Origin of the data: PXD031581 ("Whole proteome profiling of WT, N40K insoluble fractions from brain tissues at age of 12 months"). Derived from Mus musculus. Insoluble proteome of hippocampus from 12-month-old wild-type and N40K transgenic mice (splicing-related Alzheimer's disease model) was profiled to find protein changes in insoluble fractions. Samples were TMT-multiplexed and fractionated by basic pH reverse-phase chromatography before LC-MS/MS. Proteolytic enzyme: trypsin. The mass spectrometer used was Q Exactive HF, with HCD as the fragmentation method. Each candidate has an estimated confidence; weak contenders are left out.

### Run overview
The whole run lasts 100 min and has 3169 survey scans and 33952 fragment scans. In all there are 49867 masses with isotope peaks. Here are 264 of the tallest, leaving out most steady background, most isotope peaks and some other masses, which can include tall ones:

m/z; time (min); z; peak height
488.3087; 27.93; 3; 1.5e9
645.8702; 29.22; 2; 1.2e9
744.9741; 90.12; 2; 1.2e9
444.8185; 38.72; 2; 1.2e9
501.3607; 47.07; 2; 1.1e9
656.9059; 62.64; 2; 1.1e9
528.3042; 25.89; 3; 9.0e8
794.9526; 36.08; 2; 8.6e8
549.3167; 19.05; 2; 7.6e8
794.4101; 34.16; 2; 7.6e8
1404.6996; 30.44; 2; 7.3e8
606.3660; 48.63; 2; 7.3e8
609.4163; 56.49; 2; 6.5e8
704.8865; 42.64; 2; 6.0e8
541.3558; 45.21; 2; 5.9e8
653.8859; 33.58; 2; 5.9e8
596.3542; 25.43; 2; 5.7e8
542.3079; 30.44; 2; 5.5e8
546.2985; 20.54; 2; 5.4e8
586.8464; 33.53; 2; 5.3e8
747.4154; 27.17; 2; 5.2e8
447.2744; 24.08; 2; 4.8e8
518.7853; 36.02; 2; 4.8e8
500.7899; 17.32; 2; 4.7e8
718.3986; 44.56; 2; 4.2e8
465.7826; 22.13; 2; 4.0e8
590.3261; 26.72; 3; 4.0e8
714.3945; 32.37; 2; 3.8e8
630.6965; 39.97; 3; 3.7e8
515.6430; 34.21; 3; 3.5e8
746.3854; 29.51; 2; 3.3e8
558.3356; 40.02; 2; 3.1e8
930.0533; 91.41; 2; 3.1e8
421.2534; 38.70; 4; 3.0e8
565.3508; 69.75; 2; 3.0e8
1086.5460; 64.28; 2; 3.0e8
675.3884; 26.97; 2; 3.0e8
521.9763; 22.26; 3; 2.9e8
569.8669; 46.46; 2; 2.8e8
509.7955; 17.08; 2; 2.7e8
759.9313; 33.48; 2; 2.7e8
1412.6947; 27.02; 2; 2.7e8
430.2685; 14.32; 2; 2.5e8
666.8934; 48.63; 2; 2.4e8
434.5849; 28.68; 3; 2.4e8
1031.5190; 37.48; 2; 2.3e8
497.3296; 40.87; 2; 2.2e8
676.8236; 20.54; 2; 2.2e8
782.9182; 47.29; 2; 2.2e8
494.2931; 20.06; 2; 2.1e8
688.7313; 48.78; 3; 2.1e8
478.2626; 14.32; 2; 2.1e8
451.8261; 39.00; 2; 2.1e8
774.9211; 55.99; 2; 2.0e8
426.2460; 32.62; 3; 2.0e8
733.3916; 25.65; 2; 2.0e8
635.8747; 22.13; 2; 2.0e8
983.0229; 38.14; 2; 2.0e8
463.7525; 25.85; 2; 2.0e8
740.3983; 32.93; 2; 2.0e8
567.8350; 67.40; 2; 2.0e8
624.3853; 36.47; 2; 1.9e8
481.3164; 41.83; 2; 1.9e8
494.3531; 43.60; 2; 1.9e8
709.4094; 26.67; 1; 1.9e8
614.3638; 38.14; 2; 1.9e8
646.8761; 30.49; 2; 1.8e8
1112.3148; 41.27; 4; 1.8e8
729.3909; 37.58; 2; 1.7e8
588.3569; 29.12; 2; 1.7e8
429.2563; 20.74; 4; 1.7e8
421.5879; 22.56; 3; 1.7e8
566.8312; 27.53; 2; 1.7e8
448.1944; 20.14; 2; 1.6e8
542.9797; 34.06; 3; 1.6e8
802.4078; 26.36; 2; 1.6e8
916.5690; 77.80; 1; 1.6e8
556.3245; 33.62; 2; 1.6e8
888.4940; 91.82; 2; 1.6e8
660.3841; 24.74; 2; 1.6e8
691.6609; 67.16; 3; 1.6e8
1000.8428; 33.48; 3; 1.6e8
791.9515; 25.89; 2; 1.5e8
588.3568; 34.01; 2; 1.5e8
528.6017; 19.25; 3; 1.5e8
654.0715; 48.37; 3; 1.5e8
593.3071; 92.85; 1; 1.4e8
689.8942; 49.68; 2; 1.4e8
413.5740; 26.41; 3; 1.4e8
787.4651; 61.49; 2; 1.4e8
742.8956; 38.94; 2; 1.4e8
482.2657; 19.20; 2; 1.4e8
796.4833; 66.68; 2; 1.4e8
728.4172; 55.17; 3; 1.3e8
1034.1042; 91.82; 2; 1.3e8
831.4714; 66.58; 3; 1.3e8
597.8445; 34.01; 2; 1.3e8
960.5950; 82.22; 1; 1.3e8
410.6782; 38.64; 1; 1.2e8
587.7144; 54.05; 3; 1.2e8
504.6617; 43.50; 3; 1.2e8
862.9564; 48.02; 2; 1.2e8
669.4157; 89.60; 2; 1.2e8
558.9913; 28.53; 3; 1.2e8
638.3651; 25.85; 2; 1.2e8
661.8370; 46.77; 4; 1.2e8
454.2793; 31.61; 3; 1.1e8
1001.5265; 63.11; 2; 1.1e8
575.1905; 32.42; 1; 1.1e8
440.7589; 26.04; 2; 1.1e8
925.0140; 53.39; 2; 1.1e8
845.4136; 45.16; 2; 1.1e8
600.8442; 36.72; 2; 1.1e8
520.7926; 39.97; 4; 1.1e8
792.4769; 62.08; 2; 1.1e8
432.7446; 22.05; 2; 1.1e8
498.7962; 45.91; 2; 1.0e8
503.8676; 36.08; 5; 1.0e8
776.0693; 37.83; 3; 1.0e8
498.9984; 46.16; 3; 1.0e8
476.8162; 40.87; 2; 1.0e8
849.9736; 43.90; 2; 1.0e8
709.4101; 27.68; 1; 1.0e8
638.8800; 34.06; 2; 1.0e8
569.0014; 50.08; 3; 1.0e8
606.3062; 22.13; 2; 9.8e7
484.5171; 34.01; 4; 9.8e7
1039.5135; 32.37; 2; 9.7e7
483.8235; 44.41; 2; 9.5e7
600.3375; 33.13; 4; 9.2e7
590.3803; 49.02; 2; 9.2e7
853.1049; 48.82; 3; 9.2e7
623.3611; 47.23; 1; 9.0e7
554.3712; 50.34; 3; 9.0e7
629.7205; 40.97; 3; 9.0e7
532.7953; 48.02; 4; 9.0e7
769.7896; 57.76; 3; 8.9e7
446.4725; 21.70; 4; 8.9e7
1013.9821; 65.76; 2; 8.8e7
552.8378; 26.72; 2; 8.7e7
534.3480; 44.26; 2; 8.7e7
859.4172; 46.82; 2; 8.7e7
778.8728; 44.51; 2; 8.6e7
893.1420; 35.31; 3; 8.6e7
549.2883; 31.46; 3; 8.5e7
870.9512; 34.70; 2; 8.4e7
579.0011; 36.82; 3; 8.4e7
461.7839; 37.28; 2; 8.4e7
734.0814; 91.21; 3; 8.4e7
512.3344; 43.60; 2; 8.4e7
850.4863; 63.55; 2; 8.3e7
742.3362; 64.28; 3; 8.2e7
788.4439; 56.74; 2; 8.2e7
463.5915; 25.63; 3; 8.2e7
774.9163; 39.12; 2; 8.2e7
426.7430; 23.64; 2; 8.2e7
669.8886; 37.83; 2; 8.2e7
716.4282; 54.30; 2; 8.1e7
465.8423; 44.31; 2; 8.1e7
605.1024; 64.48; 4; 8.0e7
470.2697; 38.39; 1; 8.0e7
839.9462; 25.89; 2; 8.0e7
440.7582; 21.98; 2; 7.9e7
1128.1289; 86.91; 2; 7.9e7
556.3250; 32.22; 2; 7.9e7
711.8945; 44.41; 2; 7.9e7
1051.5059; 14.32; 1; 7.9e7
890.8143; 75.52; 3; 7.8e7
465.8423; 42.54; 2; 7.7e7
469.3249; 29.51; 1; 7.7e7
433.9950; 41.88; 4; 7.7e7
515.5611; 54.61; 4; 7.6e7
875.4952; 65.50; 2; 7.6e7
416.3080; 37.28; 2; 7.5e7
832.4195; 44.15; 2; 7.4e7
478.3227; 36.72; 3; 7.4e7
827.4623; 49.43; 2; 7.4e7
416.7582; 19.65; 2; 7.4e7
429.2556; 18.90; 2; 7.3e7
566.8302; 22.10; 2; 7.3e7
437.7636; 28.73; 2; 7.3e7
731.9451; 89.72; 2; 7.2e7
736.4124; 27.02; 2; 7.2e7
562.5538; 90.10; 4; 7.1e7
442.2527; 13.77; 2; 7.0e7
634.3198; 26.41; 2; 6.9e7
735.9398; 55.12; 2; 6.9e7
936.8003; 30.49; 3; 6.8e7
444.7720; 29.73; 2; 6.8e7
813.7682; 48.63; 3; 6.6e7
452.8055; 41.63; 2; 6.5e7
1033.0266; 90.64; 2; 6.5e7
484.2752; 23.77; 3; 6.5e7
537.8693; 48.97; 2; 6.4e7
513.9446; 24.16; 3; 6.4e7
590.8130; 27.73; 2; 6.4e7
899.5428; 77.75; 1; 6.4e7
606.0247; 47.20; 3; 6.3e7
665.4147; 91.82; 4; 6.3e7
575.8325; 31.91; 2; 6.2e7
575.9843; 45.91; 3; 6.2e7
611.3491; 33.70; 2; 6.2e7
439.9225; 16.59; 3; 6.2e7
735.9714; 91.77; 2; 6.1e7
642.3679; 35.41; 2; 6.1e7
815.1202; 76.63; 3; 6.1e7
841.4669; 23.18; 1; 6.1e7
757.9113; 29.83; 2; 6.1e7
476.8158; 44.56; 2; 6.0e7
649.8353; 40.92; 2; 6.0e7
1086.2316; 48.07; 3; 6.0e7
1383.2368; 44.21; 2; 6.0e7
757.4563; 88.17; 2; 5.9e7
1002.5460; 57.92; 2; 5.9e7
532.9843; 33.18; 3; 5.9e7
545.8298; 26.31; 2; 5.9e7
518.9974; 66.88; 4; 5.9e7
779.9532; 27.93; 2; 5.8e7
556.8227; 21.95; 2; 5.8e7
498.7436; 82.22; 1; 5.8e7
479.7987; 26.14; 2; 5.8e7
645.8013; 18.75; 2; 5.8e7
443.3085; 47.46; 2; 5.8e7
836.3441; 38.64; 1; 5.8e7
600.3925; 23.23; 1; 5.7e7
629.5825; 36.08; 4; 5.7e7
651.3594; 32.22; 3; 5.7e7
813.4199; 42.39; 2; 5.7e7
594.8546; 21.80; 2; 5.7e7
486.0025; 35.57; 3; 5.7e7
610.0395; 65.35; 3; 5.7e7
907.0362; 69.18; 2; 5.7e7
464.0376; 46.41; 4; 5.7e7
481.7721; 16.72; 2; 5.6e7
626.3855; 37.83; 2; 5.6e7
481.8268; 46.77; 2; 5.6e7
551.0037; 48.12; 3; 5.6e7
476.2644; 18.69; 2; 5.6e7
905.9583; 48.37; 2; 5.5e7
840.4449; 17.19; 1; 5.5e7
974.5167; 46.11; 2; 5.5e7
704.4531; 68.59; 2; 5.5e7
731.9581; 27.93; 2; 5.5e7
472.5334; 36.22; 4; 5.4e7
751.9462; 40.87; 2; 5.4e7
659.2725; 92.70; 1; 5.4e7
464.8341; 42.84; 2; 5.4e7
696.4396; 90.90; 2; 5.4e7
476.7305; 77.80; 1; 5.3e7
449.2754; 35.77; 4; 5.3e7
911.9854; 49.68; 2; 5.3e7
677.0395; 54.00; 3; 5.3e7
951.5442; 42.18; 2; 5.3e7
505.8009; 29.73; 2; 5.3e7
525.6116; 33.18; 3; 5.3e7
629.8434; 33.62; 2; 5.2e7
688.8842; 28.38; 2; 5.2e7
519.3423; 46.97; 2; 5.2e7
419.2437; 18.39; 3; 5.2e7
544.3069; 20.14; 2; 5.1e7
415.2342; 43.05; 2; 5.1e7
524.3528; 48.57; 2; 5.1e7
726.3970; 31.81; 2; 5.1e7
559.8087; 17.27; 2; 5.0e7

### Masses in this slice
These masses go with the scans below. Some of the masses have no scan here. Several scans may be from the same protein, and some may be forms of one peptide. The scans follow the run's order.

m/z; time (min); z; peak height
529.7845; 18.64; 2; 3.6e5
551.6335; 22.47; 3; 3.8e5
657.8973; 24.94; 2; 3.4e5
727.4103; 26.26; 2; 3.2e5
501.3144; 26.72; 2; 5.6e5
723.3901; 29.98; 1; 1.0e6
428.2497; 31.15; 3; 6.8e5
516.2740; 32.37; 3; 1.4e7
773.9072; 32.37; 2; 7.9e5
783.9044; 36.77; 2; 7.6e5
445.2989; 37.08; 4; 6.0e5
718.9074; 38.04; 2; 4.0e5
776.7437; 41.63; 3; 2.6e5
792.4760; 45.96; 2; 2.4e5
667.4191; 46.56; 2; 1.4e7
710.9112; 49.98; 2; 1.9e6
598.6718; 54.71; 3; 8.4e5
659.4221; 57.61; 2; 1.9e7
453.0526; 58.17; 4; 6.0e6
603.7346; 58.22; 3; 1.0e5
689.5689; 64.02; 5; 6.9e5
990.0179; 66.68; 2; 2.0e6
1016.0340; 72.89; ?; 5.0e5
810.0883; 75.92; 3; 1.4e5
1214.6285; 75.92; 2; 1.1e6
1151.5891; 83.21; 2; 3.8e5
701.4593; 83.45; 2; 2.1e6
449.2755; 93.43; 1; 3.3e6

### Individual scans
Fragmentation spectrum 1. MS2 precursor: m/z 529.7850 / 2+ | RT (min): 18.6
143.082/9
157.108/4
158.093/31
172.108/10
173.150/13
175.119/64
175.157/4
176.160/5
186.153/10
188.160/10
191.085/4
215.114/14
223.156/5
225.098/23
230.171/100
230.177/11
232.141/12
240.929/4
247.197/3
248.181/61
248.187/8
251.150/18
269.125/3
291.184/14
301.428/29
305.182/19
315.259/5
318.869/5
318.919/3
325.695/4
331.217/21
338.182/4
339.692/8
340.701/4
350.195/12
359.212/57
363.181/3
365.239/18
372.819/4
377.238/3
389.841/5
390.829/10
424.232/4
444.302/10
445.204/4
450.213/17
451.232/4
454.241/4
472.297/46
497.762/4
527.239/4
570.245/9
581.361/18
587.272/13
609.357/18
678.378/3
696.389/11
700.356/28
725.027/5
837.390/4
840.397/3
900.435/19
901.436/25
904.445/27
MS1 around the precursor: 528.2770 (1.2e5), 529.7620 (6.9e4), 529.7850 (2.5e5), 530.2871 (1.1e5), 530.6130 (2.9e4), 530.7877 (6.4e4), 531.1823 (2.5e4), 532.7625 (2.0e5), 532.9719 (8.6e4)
Ions assigned: {"y1": 175.119, "y2": 232.141, "y3": 363.181, "y4": 450.213, "y5": 587.272, "y6": 700.356, "b1": 359.212, "b2": 472.297, "b3": 609.357, "b4": 696.389, "y1-H2O": 157.108, "y1-NH3": 158.093, "y2-NH3": 215.114, "y5-NH3": 570.245, "b4-H2O": 678.378, "b4-H2O++": 339.692, "a1": 331.217, "a2": 444.302, "a3": 581.361, "int(LH-CO)": 223.156, "int(HS)": 225.098, "int(LH)": 251.150, "int(LHS)": 338.182, "tag ion": 230.171}
Rank 1: [+229.1629]-ELHSMGR
Conf.: confident
Next best: none close

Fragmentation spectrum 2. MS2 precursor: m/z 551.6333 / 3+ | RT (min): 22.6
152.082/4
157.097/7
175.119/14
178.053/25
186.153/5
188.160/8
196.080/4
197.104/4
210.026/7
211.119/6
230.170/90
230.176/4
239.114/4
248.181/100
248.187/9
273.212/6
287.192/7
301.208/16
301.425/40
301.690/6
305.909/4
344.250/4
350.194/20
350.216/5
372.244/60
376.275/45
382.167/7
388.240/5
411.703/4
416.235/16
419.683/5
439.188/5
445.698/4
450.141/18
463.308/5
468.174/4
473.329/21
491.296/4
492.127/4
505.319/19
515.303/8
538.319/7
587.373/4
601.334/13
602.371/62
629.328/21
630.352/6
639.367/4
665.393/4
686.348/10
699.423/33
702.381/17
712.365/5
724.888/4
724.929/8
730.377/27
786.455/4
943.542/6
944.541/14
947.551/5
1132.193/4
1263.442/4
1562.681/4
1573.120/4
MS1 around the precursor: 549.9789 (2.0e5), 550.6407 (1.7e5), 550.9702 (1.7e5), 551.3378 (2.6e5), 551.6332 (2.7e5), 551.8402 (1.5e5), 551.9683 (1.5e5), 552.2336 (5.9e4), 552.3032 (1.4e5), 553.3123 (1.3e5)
Ions assigned: {"y1": 376.275, "y2": 505.319, "y3": 602.371, "y3++": 301.690, "y4": 699.423, "y4++": 350.216, "y5": 786.455, "b1": 301.208, "b2": 372.244, "b4": 629.328, "b5": 730.377, "b5-H2O": 712.365, "a1": 273.212, "a2": 344.250, "a4": 601.334, "a5": 702.381, "tag ion": 230.170}
Rank 1: [+229.1629]-AAPC[+57.0215]THSPPEK[+229.1629]
Conf.: confident
Next best: none close

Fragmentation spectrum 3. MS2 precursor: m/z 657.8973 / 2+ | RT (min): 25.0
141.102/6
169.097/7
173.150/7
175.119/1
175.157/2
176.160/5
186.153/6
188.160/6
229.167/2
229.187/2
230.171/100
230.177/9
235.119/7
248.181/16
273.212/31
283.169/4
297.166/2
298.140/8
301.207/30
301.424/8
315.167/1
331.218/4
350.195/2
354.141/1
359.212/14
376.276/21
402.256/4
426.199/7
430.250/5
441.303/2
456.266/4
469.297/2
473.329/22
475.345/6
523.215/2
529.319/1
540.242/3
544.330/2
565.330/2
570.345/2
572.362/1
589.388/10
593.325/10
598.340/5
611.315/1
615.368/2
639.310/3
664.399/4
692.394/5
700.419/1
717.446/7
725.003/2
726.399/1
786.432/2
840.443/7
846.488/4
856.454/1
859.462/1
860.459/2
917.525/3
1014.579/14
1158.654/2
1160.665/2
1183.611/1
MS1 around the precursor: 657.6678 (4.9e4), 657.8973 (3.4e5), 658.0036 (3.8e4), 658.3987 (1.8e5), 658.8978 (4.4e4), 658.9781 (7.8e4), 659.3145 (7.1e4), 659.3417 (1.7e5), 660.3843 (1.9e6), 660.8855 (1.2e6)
Ions assigned: {"y1": 376.276, "y2": 475.345, "y3": 589.388, "y4": 717.446, "y5": 846.488, "y6": 917.525, "y7": 1014.579, "b1": 301.207, "b3": 469.297, "b4": 598.340, "b5": 726.399, "b6": 840.443, "y3-NH3": 572.362, "y4-NH3": 700.419, "a1": 273.212, "a3": 441.303, "a4": 570.345, "int(PAE)": 298.140, "int(PAEQ)": 426.199, "int(PAEQN)": 540.242, "int(PAEQNV)": 639.310, "tag ion": 230.171}
Rank 1: [+229.1629]-APAEQNVK[+229.1629]
Conf.: confident
Next best: none close

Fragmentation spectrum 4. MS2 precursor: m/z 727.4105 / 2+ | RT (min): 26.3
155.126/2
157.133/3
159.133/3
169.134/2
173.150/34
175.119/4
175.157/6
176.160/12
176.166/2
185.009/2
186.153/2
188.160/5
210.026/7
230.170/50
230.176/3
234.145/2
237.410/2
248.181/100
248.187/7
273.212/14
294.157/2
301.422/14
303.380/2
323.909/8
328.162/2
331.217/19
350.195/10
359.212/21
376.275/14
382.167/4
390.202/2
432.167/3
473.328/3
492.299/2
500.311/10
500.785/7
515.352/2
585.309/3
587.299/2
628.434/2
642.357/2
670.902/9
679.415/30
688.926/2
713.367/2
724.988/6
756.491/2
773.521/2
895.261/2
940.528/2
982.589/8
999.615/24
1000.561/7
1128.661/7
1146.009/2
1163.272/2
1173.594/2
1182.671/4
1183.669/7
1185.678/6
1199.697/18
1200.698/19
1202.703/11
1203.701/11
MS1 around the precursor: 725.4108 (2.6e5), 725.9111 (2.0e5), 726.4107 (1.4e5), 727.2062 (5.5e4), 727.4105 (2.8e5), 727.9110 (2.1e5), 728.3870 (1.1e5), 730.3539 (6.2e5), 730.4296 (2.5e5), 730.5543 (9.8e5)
Ions assigned: -
Rank 1: no confident match

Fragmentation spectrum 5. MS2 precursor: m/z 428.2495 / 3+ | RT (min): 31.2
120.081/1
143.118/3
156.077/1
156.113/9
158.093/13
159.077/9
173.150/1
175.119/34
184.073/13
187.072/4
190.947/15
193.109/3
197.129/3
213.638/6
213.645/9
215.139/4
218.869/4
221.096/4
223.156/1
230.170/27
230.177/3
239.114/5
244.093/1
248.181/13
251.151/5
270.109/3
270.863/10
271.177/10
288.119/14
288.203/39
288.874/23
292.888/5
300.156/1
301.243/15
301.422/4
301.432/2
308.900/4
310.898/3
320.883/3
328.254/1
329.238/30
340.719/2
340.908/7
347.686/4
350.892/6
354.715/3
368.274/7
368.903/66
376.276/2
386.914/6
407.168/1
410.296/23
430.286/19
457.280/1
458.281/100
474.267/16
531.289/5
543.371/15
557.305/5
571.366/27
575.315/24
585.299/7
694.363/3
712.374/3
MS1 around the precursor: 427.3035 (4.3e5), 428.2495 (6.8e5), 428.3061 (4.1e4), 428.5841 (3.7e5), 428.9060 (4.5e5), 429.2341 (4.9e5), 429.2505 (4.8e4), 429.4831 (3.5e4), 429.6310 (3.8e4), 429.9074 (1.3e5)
Ions assigned: {"y1": 175.119, "y2": 288.203, "y4": 474.267, "y5": 575.315, "y6": 712.374, "b1": 329.238, "b2": 458.281, "b3": 571.366, "b4++": 354.715, "y1-NH3": 158.093, "y2-NH3": 271.177, "y5-H2O": 557.305, "y6-H2O": 694.363, "y6-H2O++": 347.686, "a1": 301.243, "a2": 430.286, "a3": 543.371, "int(TG)": 159.077, "int(GE)": 187.072, "int(LH-CO)": 223.156, "int(HT)": 239.114, "int(LH)": 251.151, "int(TGE-H2O)": 270.109, "int(TGE)": 288.119, "int(GEI)": 300.156, "tag ion": 230.170}
Rank 1: [+229.1629]-VELHTGEIR
Conf.: confident
Next best: none close

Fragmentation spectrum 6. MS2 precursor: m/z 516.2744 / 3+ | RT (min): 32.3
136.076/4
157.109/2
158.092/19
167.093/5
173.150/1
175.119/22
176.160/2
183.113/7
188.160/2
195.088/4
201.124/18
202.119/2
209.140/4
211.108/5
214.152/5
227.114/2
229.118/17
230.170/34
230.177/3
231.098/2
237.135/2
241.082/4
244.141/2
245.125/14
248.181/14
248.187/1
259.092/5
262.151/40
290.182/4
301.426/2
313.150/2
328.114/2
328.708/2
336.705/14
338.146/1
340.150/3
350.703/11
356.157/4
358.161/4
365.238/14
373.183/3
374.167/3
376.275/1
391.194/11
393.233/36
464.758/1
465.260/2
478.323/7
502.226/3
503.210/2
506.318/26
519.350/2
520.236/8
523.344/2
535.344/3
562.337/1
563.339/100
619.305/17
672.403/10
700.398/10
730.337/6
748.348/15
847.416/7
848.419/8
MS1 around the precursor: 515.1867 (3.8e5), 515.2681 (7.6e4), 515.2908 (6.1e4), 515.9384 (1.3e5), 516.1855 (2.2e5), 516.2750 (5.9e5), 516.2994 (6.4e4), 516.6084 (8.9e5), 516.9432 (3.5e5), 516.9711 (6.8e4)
Ions assigned: {"y1": 175.119, "y2": 262.151, "y3": 391.194, "y4": 520.236, "y5": 619.305, "y6": 748.348, "y7": 847.416, "b1": 393.233, "b2": 506.318, "b3": 563.339, "b4": 700.398, "b4++": 350.703, "b6++": 464.758, "y1-H2O": 157.109, "y1-NH3": 158.092, "y2-H2O": 244.141, "y2-NH3": 245.125, "y3-H2O": 373.183, "y3-NH3": 374.167, "y4-H2O": 502.226, "y4-NH3": 503.210, "y6-H2O": 730.337, "a1": 365.238, "a2": 478.323, "a3": 535.344, "a4": 672.403, "int(GH-CO)": 167.093, "int(GH)": 195.088, "int(VE-CO)": 201.124, "int(HV-CO)": 209.140, "int(VE-H2O)": 211.108, "int(VE)": 229.118, "int(EE-CO)": 231.098, "int(HV)": 237.135, "int(EE-H2O)": 241.082, "int(EE)": 259.092, "int(EVE-H2O)": 340.150, "int(EVE)": 358.161, "imm Y": 136.076, "tag ion": 230.170, "y7 13C": 848.419}
Rank 1: [+229.1629]-YLGHVEVEESR
Conf.: confident
Next best: none close

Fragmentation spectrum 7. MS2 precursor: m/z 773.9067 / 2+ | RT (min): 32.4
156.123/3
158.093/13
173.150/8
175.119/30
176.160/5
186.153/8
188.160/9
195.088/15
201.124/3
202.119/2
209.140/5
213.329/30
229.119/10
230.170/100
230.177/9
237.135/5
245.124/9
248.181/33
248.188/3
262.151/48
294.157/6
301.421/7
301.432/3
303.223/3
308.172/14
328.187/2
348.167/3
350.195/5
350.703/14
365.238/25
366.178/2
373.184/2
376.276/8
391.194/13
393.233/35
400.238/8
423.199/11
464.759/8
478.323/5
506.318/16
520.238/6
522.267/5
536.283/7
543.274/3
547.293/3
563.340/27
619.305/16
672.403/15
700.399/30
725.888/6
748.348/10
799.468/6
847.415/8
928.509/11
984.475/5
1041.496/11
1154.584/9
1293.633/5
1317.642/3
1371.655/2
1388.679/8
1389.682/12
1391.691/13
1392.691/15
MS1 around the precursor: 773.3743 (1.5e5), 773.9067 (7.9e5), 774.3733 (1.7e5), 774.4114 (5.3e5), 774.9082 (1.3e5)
Same neutral mass as scan 6, at another charge and at about the same time. Recurring here: scan 6's b6++, y1, y2, y3, y4, y5, y6 and y7.
Ions assigned: {"y1": 175.119, "y2": 262.151, "y3": 391.194, "y4": 520.238, "y5": 619.305, "y6": 748.348, "y7": 847.415, "y8": 984.475, "y9": 1041.496, "y10": 1154.584, "b1": 393.233, "b2": 506.318, "b3": 563.340, "b4": 700.399, "b5": 799.468, "b5++": 400.238, "b6": 928.509, "b6++": 464.759, "y1-NH3": 158.093, "y2-NH3": 245.124, "y3-H2O": 373.184, "a1": 365.238, "a2": 478.323, "a4": 672.403, "int(GH)": 195.088, "int(VE-CO)": 201.124, "int(HV-CO)": 209.140, "int(VE)": 229.119, "int(HV)": 237.135, "int(GHV)": 294.157, "int(LGH)": 308.172, "int(VEV)": 328.187, "int(HVE-H2O)": 348.167, "int(HVE)": 366.178, "int(GHVE)": 423.199, "tag ion": 230.170}
Rank 1: [+229.1629]-YLGHVEVEESR
Conf.: confident
Next best: none close

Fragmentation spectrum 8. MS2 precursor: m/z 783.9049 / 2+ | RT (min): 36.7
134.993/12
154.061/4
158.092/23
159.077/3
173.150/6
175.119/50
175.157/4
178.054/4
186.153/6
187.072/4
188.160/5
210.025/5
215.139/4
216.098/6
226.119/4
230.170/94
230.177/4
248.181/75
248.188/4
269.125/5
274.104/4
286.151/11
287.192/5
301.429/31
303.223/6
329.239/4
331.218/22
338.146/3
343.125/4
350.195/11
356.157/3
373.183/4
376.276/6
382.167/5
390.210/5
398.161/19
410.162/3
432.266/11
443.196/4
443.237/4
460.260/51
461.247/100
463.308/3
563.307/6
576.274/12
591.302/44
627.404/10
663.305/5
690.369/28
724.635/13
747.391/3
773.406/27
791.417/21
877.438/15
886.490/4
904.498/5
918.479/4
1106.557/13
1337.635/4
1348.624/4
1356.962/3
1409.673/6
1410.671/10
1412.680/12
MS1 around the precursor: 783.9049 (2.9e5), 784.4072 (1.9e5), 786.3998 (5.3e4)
Ions assigned: {"y1": 175.119, "y3": 390.210, "y4": 461.247, "y5": 576.274, "y6": 663.305, "y8": 877.438, "b1": 331.218, "b2": 460.260, "b3": 591.302, "b4": 690.369, "b5": 791.417, "b6": 904.498, "b8": 1106.557, "y1-NH3": 158.092, "y2-NH3": 286.151, "y3-NH3": 373.183, "y4-H2O": 443.237, "b5-H2O": 773.406, "b6-H2O": 886.490, "a1": 303.223, "a2": 432.266, "a3": 563.307, "int(AS)": 159.077, "int(DA)": 187.072, "int(TI)": 215.139, "int(SQ)": 216.098, "int(SDA)": 274.104, "tag ion": 230.170}
Rank 1: [+229.1629]-TEMVTISDASQR
Conf.: confident
Next best: none close

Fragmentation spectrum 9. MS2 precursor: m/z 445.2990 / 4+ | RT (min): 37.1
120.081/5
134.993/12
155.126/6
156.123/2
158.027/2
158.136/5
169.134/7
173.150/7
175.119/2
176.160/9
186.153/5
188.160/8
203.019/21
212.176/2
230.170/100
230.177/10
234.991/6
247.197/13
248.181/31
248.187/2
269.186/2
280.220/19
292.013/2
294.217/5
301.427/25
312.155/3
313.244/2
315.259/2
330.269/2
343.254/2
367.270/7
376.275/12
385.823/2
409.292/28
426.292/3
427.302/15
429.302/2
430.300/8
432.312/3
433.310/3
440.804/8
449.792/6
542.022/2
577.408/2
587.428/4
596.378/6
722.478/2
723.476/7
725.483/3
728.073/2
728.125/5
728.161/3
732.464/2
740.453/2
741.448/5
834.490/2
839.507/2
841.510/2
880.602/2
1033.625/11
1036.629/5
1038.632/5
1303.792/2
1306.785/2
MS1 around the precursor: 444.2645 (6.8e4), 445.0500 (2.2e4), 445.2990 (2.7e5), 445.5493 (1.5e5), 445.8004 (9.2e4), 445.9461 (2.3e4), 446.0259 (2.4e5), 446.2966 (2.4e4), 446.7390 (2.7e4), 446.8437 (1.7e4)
Ions assigned: {"y1": 376.275, "y2++": 367.270, "y3": 880.602, "y3++": 440.804, "y6++": 596.378, "b1": 587.428, "b1++": 294.217, "b4++": 449.792, "imm F": 120.081, "tag ion": 230.170}
Rank 1: [+229.1629]-K[+229.1629]PVDFK[+229.1629]K[+229.1629]
Conf.: probable
Next best: none close

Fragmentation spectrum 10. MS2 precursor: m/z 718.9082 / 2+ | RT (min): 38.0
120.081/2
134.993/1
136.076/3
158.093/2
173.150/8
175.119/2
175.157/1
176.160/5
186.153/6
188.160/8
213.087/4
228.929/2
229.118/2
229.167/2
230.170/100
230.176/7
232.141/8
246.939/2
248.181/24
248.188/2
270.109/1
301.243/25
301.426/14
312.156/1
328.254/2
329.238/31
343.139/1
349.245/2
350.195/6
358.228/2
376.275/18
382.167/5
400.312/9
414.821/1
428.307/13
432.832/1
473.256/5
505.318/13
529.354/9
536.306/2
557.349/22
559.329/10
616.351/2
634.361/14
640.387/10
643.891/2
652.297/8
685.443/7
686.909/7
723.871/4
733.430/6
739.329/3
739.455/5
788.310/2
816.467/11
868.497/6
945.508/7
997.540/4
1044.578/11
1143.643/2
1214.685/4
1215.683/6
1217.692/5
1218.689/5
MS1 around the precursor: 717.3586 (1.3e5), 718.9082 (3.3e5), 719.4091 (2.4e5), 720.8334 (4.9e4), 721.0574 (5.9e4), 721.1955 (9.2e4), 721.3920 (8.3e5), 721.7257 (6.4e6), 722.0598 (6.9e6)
Ions assigned: {"y1": 376.275, "y2": 505.318, "y3": 634.361, "y4": 733.430, "b1": 329.238, "b2": 428.307, "b3": 557.349, "y3-H2O": 616.351, "y5-CH4SO": 816.467, "y6-CH4SO": 945.508, "y7-CH4SO": 1044.578, "b4-CH4SO": 640.387, "b5-CH4SO": 739.455, "b6-CH4SO": 868.497, "b7-CH4SO": 997.540, "a1": 301.243, "a2": 400.312, "a3": 529.354, "precursor-CH4SO++": 686.909, "tag ion": 230.170}
Rank 1: [+229.1629]-VVEM[+15.9949]VEEK[+229.1629]
Conf.: confident
Next best: none close

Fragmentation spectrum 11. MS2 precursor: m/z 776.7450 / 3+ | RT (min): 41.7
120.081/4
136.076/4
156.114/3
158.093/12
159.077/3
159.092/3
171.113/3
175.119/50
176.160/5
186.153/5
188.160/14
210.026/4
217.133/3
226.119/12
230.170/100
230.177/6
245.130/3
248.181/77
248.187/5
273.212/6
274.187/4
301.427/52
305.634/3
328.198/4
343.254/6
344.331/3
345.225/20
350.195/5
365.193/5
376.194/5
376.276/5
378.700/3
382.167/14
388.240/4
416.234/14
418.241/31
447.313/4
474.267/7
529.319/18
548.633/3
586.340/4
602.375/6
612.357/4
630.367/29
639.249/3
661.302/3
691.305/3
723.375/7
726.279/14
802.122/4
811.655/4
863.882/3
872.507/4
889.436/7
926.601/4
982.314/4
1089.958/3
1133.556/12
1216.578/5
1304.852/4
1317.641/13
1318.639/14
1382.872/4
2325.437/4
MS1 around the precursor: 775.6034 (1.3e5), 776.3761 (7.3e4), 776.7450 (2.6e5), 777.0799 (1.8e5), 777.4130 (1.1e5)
Ions assigned: {"y1": 175.119, "y3": 345.225, "y4": 474.267, "y8": 889.436, "y10": 1133.556, "y12": 1317.641, "b2": 416.234, "b3": 529.319, "b4": 630.367, "y1-NH3": 158.093, "y3-NH3": 328.198, "b4-H2O": 612.357, "a2": 388.240, "a4": 602.375, "imm F": 120.081, "tag ion": 230.170, "y12 13C": 1318.639}
Rank 1: [+229.1629]-GELTPQRPSPFASQEEGLR
Conf.: confident
Next best: none close

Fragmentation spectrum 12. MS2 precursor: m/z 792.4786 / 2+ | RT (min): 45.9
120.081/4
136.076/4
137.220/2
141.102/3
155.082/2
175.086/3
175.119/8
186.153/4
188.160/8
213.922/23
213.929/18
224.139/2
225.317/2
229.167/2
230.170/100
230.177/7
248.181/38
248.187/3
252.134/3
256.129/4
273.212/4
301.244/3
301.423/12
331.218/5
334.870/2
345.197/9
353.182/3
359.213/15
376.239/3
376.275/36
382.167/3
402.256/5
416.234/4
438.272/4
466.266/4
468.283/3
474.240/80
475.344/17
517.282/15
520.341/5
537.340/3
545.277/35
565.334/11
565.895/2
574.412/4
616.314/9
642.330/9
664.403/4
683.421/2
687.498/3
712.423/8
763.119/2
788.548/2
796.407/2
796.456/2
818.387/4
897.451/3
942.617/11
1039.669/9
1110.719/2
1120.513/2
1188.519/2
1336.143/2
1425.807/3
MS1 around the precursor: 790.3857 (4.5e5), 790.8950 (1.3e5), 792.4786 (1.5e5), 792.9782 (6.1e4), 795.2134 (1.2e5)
Ions assigned: {"y1": 376.275, "y2": 475.344, "y3": 574.412, "y4": 687.498, "y5": 788.548, "y7": 942.617, "y8": 1039.669, "y8++": 520.341, "y9": 1110.719, "b1": 359.213, "b2": 474.240, "b3": 545.277, "b4": 642.330, "b6": 796.407, "b7": 897.451, "a1": 331.218, "a3": 517.282, "int(PG)": 155.082, "int(PPG)": 252.134, "int(PGT)": 256.129, "int(PPGT)": 353.182, "int(PPGTL)": 466.266, "int(PGTLV)": 468.283, "int(PPGTLV)": 565.334, "tag ion": 230.170}
Rank 1: [+229.1629]-EDAPPGTLVVK[+229.1629]
Conf.: confident
Next best: none close

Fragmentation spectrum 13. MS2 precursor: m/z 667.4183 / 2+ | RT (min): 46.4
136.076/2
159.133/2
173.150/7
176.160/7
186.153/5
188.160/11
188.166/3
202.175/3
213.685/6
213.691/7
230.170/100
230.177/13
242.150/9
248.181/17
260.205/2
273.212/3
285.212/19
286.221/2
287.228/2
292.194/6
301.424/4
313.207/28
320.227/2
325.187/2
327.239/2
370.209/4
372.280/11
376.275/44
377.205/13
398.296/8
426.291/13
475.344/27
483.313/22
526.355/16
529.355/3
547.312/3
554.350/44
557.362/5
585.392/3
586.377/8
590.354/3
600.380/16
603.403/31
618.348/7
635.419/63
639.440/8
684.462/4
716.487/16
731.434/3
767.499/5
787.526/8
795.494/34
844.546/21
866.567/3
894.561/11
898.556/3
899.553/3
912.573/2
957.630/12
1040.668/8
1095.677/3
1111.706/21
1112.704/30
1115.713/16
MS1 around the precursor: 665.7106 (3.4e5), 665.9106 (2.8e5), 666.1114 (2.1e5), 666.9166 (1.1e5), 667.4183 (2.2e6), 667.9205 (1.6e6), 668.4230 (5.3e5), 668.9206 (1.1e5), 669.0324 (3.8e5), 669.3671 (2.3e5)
Ions assigned: {"y1": 376.275, "y2": 475.344, "y3": 603.403, "y4": 716.487, "y5": 787.526, "y6": 844.546, "y7": 957.630, "b1": 377.205, "b3": 547.312, "b4": 618.348, "b5": 731.434, "y3-H2O": 585.392, "y3-NH3": 586.377, "b2-CH4SO": 426.291, "b3-CH4SO": 483.313, "b4-CH4SO": 554.350, "b6-CH4SO": 795.494, "b7-CH4SO": 894.561, "a4": 590.354, "precursor-CH4SO++": 635.419, "int(LGA)": 242.150, "int(GAIQ)": 370.209, "tag ion": 230.170}
Rank 1: [+229.1629]-M[+15.9949]LGAIQVK[+229.1629]
Conf.: confident
Next best: none close

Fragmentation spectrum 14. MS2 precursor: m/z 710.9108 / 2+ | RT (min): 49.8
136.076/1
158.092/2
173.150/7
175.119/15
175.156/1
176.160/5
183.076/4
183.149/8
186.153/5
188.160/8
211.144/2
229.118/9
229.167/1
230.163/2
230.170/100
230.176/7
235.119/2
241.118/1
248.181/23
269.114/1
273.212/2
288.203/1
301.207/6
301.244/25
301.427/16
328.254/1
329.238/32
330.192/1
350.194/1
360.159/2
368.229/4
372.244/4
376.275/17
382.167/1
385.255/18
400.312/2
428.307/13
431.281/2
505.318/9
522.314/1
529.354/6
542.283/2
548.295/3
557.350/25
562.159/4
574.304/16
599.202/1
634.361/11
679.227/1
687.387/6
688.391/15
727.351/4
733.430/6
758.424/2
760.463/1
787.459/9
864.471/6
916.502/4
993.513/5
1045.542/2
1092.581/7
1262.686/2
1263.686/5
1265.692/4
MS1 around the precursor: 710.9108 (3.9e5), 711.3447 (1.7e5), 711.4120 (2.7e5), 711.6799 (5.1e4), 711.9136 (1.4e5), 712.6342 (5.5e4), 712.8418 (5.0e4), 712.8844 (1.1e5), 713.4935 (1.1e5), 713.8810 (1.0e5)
Compared with scan 10, this peptide measures about 15.99 Da lighter. Recurring here: scan 10's b1, b2, b3, y1, y2, y3 and y4.
Ions assigned: {"y1": 376.275, "y2": 505.318, "y3": 634.361, "y4": 733.430, "y5": 864.471, "y6": 993.513, "y7": 1092.581, "b1": 329.238, "b2": 428.307, "b3": 557.350, "b4": 688.391, "b5": 787.459, "b6": 916.502, "b7": 1045.542, "a1": 301.244, "a2": 400.312, "a3": 529.354, "int(VEM)": 360.159, "tag ion": 230.170}
Rank 1: [+229.1629]-VVEMVEEK[+229.1629]
Conf.: confident
Next best: none close

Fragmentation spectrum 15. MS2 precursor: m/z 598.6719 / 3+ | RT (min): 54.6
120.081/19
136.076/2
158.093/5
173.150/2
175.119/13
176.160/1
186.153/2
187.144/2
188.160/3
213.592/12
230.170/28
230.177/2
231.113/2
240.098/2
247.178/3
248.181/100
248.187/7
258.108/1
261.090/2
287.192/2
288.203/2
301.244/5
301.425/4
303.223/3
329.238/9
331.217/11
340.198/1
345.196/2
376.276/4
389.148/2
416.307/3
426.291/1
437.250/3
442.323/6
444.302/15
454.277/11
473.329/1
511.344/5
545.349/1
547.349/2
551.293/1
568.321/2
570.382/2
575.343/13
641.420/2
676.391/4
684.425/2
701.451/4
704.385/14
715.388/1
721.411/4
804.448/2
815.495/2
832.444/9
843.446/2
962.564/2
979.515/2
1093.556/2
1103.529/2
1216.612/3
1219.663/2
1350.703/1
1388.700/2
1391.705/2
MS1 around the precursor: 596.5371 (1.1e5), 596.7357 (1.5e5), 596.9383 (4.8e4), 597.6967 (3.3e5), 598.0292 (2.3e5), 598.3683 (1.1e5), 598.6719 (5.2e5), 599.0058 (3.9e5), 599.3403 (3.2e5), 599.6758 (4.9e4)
Ions assigned: {"y1": 175.119, "y8": 962.564, "y10": 1219.663, "b5": 575.343, "b6": 704.385, "b7": 832.444, "y1-NH3": 158.093, "a5": 547.349, "a6": 676.391, "a7": 804.448, "imm F": 120.081}
Rank 1: RHAPLEQLVRQGSFR
Conf.: possible
Next best: none close

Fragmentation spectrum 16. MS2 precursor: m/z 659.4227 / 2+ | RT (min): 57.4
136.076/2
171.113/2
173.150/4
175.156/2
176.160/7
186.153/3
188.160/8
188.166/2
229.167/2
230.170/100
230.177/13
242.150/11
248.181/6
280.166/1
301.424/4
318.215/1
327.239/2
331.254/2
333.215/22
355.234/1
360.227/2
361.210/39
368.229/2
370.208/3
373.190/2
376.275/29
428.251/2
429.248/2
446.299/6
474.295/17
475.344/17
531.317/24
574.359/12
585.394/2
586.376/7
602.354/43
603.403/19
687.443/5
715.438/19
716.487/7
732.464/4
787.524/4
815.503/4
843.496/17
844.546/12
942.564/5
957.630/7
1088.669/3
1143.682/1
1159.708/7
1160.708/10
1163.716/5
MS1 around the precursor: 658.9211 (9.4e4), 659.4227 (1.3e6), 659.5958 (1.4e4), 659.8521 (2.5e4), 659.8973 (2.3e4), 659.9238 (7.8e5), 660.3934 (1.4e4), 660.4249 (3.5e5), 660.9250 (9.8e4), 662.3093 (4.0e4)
Against scan 13, this peptide measures about 15.99 Da lighter. Shared peaks include scan 13's y1, y2, y3, y4, y5, y6 and y7. Shifted by that mass: scan 13's b1 to 361.210, b3 to 531.317, b4 to 602.354, b5 to 715.438.
Ions assigned: {"y1": 376.275, "y2": 475.344, "y3": 603.403, "y4": 716.487, "y5": 787.524, "y6": 844.546, "y7": 957.630, "b1": 361.210, "b2": 474.295, "b3": 531.317, "b4": 602.354, "b5": 715.438, "b6": 843.496, "b7": 942.564, "y3-H2O": 585.394, "y3-NH3": 586.376, "a1": 333.215, "a2": 446.299, "a4": 574.359, "a5": 687.443, "a6": 815.503, "int(LG)": 171.113, "int(IQ)": 242.150, "int(LGAI)": 355.234, "int(GAIQ)": 370.208, "tag ion": 230.170}
Rank 1: [+229.1629]-MLGAIQVK[+229.1629]
Conf.: confident
Next best: none close

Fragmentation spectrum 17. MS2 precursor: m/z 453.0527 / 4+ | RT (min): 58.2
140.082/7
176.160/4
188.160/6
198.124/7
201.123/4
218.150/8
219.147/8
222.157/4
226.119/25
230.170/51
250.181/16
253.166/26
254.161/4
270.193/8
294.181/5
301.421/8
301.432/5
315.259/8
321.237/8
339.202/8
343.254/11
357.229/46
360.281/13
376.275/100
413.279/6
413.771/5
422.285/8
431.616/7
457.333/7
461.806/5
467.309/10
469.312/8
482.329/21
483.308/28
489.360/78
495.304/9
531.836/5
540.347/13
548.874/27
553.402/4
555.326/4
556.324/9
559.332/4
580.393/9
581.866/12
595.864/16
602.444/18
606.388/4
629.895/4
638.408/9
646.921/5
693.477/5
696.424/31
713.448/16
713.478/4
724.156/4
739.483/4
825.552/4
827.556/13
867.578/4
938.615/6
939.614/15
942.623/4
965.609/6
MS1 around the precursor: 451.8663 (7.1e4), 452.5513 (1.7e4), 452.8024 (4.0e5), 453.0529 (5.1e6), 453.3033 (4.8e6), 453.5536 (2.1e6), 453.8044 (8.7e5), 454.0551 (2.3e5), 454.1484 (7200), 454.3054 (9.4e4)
Ions assigned: {"y1": 376.275, "y2": 489.360, "y3": 602.444, "y5": 827.556, "y7++": 548.874, "y8++": 606.388, "b1": 343.254, "b2++": 250.181, "b4": 713.448, "b4++": 357.229, "b5++": 413.771, "b7++": 540.347, "y4-NH3": 713.478, "y9-H2O++": 646.921, "b2-NH3": 482.329, "b4-NH3": 696.424, "b6-NH3": 965.609, "b6-NH3++": 483.308, "b7-NH3++": 531.836, "b8-NH3++": 595.864, "a1": 315.259, "int(PQ-CO)": 198.124, "int(PQ)": 226.119, "int(RP)": 254.161, "int(IR)": 270.193, "int(PQL)": 339.202, "int(IRPQ)": 495.304, "tag ion": 230.170}
Rank 1: [+229.1629]-LRVDIRPQLLK[+229.1629]
Conf.: confident
Next best: none close

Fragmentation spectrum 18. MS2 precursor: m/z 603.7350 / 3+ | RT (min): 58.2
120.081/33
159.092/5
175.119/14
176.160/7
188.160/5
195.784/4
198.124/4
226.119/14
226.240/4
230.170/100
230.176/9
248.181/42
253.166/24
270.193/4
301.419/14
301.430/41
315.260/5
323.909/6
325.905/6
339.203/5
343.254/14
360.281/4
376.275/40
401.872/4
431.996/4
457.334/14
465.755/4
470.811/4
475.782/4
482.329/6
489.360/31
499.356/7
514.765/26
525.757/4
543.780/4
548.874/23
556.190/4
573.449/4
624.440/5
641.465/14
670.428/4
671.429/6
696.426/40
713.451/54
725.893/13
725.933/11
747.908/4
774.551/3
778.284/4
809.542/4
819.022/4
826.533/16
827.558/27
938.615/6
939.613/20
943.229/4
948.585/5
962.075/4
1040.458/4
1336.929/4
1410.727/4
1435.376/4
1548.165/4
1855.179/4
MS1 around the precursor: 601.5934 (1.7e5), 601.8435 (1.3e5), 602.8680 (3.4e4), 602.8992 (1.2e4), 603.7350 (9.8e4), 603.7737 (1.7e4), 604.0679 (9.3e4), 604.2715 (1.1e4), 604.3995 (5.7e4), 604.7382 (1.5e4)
Same neutral mass as scan 17, at another charge and at about the same time. The peaks in common include that scan's b1, b4, y1, y2, y5 and y7++.
Ions assigned: {"y1": 376.275, "y2": 489.360, "y5": 827.558, "y7++": 548.874, "b1": 343.254, "b2": 499.356, "b4": 713.451, "b5": 826.533, "b2-NH3": 482.329, "b4-NH3": 696.426, "a1": 315.260, "int(PQL)": 339.203, "tag ion": 230.170}
Rank 1: [+229.1629]-LRVDIRPQLLK[+229.1629]
Conf.: confident
Next best: none close

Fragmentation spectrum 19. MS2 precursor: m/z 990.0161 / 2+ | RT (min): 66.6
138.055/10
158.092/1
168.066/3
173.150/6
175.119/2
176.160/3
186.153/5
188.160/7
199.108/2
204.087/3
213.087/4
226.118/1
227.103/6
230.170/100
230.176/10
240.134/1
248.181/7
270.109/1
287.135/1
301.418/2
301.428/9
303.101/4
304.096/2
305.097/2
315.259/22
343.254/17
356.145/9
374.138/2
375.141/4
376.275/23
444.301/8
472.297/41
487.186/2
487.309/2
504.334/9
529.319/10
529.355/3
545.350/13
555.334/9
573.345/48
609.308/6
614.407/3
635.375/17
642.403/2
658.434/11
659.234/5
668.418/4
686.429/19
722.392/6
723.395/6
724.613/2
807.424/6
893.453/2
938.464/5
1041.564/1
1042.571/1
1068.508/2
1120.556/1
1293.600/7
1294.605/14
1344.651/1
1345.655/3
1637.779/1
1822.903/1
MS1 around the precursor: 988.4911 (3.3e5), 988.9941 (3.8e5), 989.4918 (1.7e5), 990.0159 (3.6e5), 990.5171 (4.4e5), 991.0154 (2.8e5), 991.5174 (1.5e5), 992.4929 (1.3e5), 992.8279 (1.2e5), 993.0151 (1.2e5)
Ions assigned: {"y1": 376.275, "y2": 504.334, "y3": 635.375, "y5": 807.424, "y6": 938.464, "y9": 1293.600, "b1": 343.254, "b2": 472.297, "b3": 573.345, "b4": 686.429, "b7": 1041.564, "b10": 1344.651, "y2-NH3": 487.309, "b3-H2O": 555.334, "b4-H2O": 668.418, "a1": 315.259, "a2": 444.301, "a3": 545.350, "a4": 658.434, "int(PE-CO)": 199.108, "int(PE)": 227.103, "int(MGD)": 304.096, "int(PEE)": 356.145, "int(PEEM)": 487.186, "int(PEEMGD)": 659.234, "tag ion": 230.170, "b7 13C": 1042.571}
Rank 1: [+229.1629]-LETLPEEMGDMQK[+229.1629]
Conf.: confident
Next best: none close

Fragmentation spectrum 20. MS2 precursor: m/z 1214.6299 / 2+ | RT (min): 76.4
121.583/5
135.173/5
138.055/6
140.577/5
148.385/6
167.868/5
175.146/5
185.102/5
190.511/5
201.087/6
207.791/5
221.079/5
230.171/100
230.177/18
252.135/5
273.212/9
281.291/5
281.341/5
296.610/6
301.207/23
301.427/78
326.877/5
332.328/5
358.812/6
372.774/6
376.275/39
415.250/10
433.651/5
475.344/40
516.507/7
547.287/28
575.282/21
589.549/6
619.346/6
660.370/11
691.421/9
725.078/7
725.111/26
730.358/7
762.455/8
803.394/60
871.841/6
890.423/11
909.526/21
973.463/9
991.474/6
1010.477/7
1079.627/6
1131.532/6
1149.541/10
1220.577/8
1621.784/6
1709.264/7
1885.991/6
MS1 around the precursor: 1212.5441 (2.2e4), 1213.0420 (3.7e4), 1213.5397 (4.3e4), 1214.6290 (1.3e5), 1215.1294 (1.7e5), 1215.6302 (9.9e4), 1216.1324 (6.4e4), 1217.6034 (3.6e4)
Ions assigned: {"y1": 376.275, "y2": 475.344, "y4": 691.421, "y5": 762.455, "y6": 909.526, "y8": 1079.627, "b1": 301.207, "b2": 415.250, "b3": 575.282, "b5": 803.394, "b6": 890.423, "b7": 991.474, "b9": 1149.541, "b10": 1220.577, "b7-H2O": 973.463, "b9-H2O": 1131.532, "a1": 273.212, "a3": 547.287, "int(AE)": 201.087, "tag ion": 230.171}
Rank 1: [+229.1629]-ANC[+57.0215]IDSTASAEAVFASEVK[+229.1629]
Conf.: confident
Next best: none close

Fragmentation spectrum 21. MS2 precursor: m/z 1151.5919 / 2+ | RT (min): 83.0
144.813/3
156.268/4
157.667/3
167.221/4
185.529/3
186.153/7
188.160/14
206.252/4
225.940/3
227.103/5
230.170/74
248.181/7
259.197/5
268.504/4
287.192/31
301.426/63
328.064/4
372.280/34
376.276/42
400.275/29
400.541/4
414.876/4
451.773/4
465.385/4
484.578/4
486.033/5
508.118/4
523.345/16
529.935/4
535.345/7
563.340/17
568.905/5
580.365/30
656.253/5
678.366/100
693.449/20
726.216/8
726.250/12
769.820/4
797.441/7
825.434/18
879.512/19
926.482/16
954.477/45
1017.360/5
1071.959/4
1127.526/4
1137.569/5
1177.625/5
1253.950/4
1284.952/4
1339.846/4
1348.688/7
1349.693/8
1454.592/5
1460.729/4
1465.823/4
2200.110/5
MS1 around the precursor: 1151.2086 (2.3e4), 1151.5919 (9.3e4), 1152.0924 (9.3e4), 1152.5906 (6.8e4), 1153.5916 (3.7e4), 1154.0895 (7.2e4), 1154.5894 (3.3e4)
Ions assigned: {"y1": 376.276, "y2": 523.345, "y3": 580.365, "y4": 693.449, "y6": 879.512, "y10": 1348.688, "b1": 287.192, "b2": 400.275, "b3": 563.340, "b4": 678.366, "b5": 825.434, "b6": 954.477, "a1": 259.197, "a2": 372.280, "a3": 535.345, "a5": 797.441, "a6": 926.482, "int(EP)": 227.103, "int(PENEGE)": 656.253, "tag ion": 230.170, "y10 13C": 1349.693}
Rank 1: [+229.1629]-GLYDFEPENEGELGFK[+229.1629]
Conf.: confident
Next best: none close

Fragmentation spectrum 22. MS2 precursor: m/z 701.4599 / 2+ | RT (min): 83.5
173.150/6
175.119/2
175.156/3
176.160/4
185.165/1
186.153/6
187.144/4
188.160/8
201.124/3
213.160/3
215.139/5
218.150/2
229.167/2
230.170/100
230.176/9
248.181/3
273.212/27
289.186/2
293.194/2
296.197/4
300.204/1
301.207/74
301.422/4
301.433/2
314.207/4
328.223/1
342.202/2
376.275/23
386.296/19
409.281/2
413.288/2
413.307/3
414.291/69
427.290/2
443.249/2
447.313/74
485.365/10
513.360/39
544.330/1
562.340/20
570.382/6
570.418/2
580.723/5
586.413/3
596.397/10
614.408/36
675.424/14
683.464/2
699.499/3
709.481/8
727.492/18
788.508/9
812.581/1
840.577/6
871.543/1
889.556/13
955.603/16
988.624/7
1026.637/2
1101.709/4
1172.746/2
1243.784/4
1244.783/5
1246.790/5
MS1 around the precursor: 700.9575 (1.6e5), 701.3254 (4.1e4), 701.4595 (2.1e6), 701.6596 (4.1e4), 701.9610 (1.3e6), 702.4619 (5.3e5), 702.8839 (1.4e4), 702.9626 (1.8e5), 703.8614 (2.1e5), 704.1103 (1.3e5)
Ions assigned: {"y1": 376.275, "y2": 447.313, "y3": 562.340, "y4": 675.424, "y5": 788.508, "y6": 889.556, "y7": 988.624, "y8": 1101.709, "b1": 301.207, "b2": 414.291, "b3": 513.360, "b4": 614.408, "b5": 727.492, "b6": 840.577, "b7": 955.603, "b8": 1026.637, "y3-H2O": 544.330, "y6-H2O": 871.543, "b4-H2O": 596.397, "b5-H2O": 709.481, "a1": 273.212, "a2": 386.296, "a3": 485.365, "a4": 586.413, "a5": 699.499, "a6": 812.581, "int(LV-CO)": 185.165, "int(TL-CO)": 187.144, "int(VT)": 201.124, "int(LV)": 213.160, "int(TL)": 215.139, "int(LVT-H2O)": 296.197, "int(LVT)": 314.207, "int(TLL)": 328.223, "int(LLD)": 342.202, "int(LVTL)": 427.290, "int(TLLD)": 443.249, "tag ion": 230.170}
Rank 1: [+229.1629]-ALVTLLDAK[+229.1629]
Conf.: confident
Next best: none close

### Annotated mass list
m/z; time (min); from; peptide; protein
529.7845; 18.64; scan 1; [+229.1629]-ELHSMGR; Erbin
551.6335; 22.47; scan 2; [+229.1629]-AAPC[+57.0215]THSPPEK[+229.1629]; Secisbp2l
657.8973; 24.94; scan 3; [+229.1629]-APAEQNVK[+229.1629]; Secisbp2l
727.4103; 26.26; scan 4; no label; -
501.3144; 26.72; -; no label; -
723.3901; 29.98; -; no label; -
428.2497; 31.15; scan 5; [+229.1629]-VELHTGEIR; Pcdhac2
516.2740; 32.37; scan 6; [+229.1629]-YLGHVEVEESR; Numbl
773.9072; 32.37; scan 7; [+229.1629]-YLGHVEVEESR; Numbl
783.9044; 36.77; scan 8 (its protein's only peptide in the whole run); [+229.1629]-TEMVTISDASQR; Epb41l2 (rests on one peptide)
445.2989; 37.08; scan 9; [+229.1629]-K[+229.1629]PVDFK[+229.1629]K[+229.1629]; Smarca4 (or a close relative)
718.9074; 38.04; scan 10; [+229.1629]-VVEM[+15.9949]VEEK[+229.1629]; Larp1
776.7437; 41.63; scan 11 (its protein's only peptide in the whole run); [+229.1629]-GELTPQRPSPFASQEEGLR; Lmtk3 (rests on one peptide)
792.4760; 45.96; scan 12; [+229.1629]-EDAPPGTLVVK[+229.1629]; Pcdhac2
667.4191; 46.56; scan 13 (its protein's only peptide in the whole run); [+229.1629]-M[+15.9949]LGAIQVK[+229.1629]; Stxbp6 (rests on one peptide)
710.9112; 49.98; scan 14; [+229.1629]-VVEMVEEK[+229.1629]; Larp1
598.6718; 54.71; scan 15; RHAPLEQLVRQGSFR (only a guess); Numbl, if the peptide is right
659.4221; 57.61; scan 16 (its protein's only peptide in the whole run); [+229.1629]-MLGAIQVK[+229.1629]; Stxbp6 (rests on one peptide)
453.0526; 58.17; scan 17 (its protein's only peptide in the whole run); [+229.1629]-LRVDIRPQLLK[+229.1629]; Hp1bp3 (rests on one peptide)
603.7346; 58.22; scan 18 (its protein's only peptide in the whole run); [+229.1629]-LRVDIRPQLLK[+229.1629]; Hp1bp3 (rests on one peptide)
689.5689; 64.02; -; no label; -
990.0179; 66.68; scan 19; [+229.1629]-LETLPEEMGDMQK[+229.1629]; Erbin
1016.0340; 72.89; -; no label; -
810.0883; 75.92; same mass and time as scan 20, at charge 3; [+229.1629]-ANC[+57.0215]IDSTASAEAVFASEVK[+229.1629]; Fbl
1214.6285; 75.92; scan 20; [+229.1629]-ANC[+57.0215]IDSTASAEAVFASEVK[+229.1629]; Fbl
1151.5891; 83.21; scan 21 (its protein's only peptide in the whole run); [+229.1629]-GLYDFEPENEGELGFK[+229.1629]; Sh3gl3 (rests on one peptide)
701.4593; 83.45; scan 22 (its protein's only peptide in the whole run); [+229.1629]-ALVTLLDAK[+229.1629]; Ppm1f (rests on one peptide)
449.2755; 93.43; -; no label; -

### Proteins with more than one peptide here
- Scans 1 and 19: 2 peptides of Erbin (Erbin, Q80TH2). These scans cover residues 357-369 and 1102-1108 of its 1402 residues.
- Scans 2 and 3: 2 peptides of Selenocysteine insertion sequence-binding protein 2-like (Secisbp2l, Q6A098). These scans cover residues 4-11 and 891-901 of its 1086 residues.
- Scans 5 and 12: 2 peptides of Protocadherin alpha C2 (Pcdhac2, Q91Y09). These scans cover residues 267-277 and 634-642 of its 1006 residues.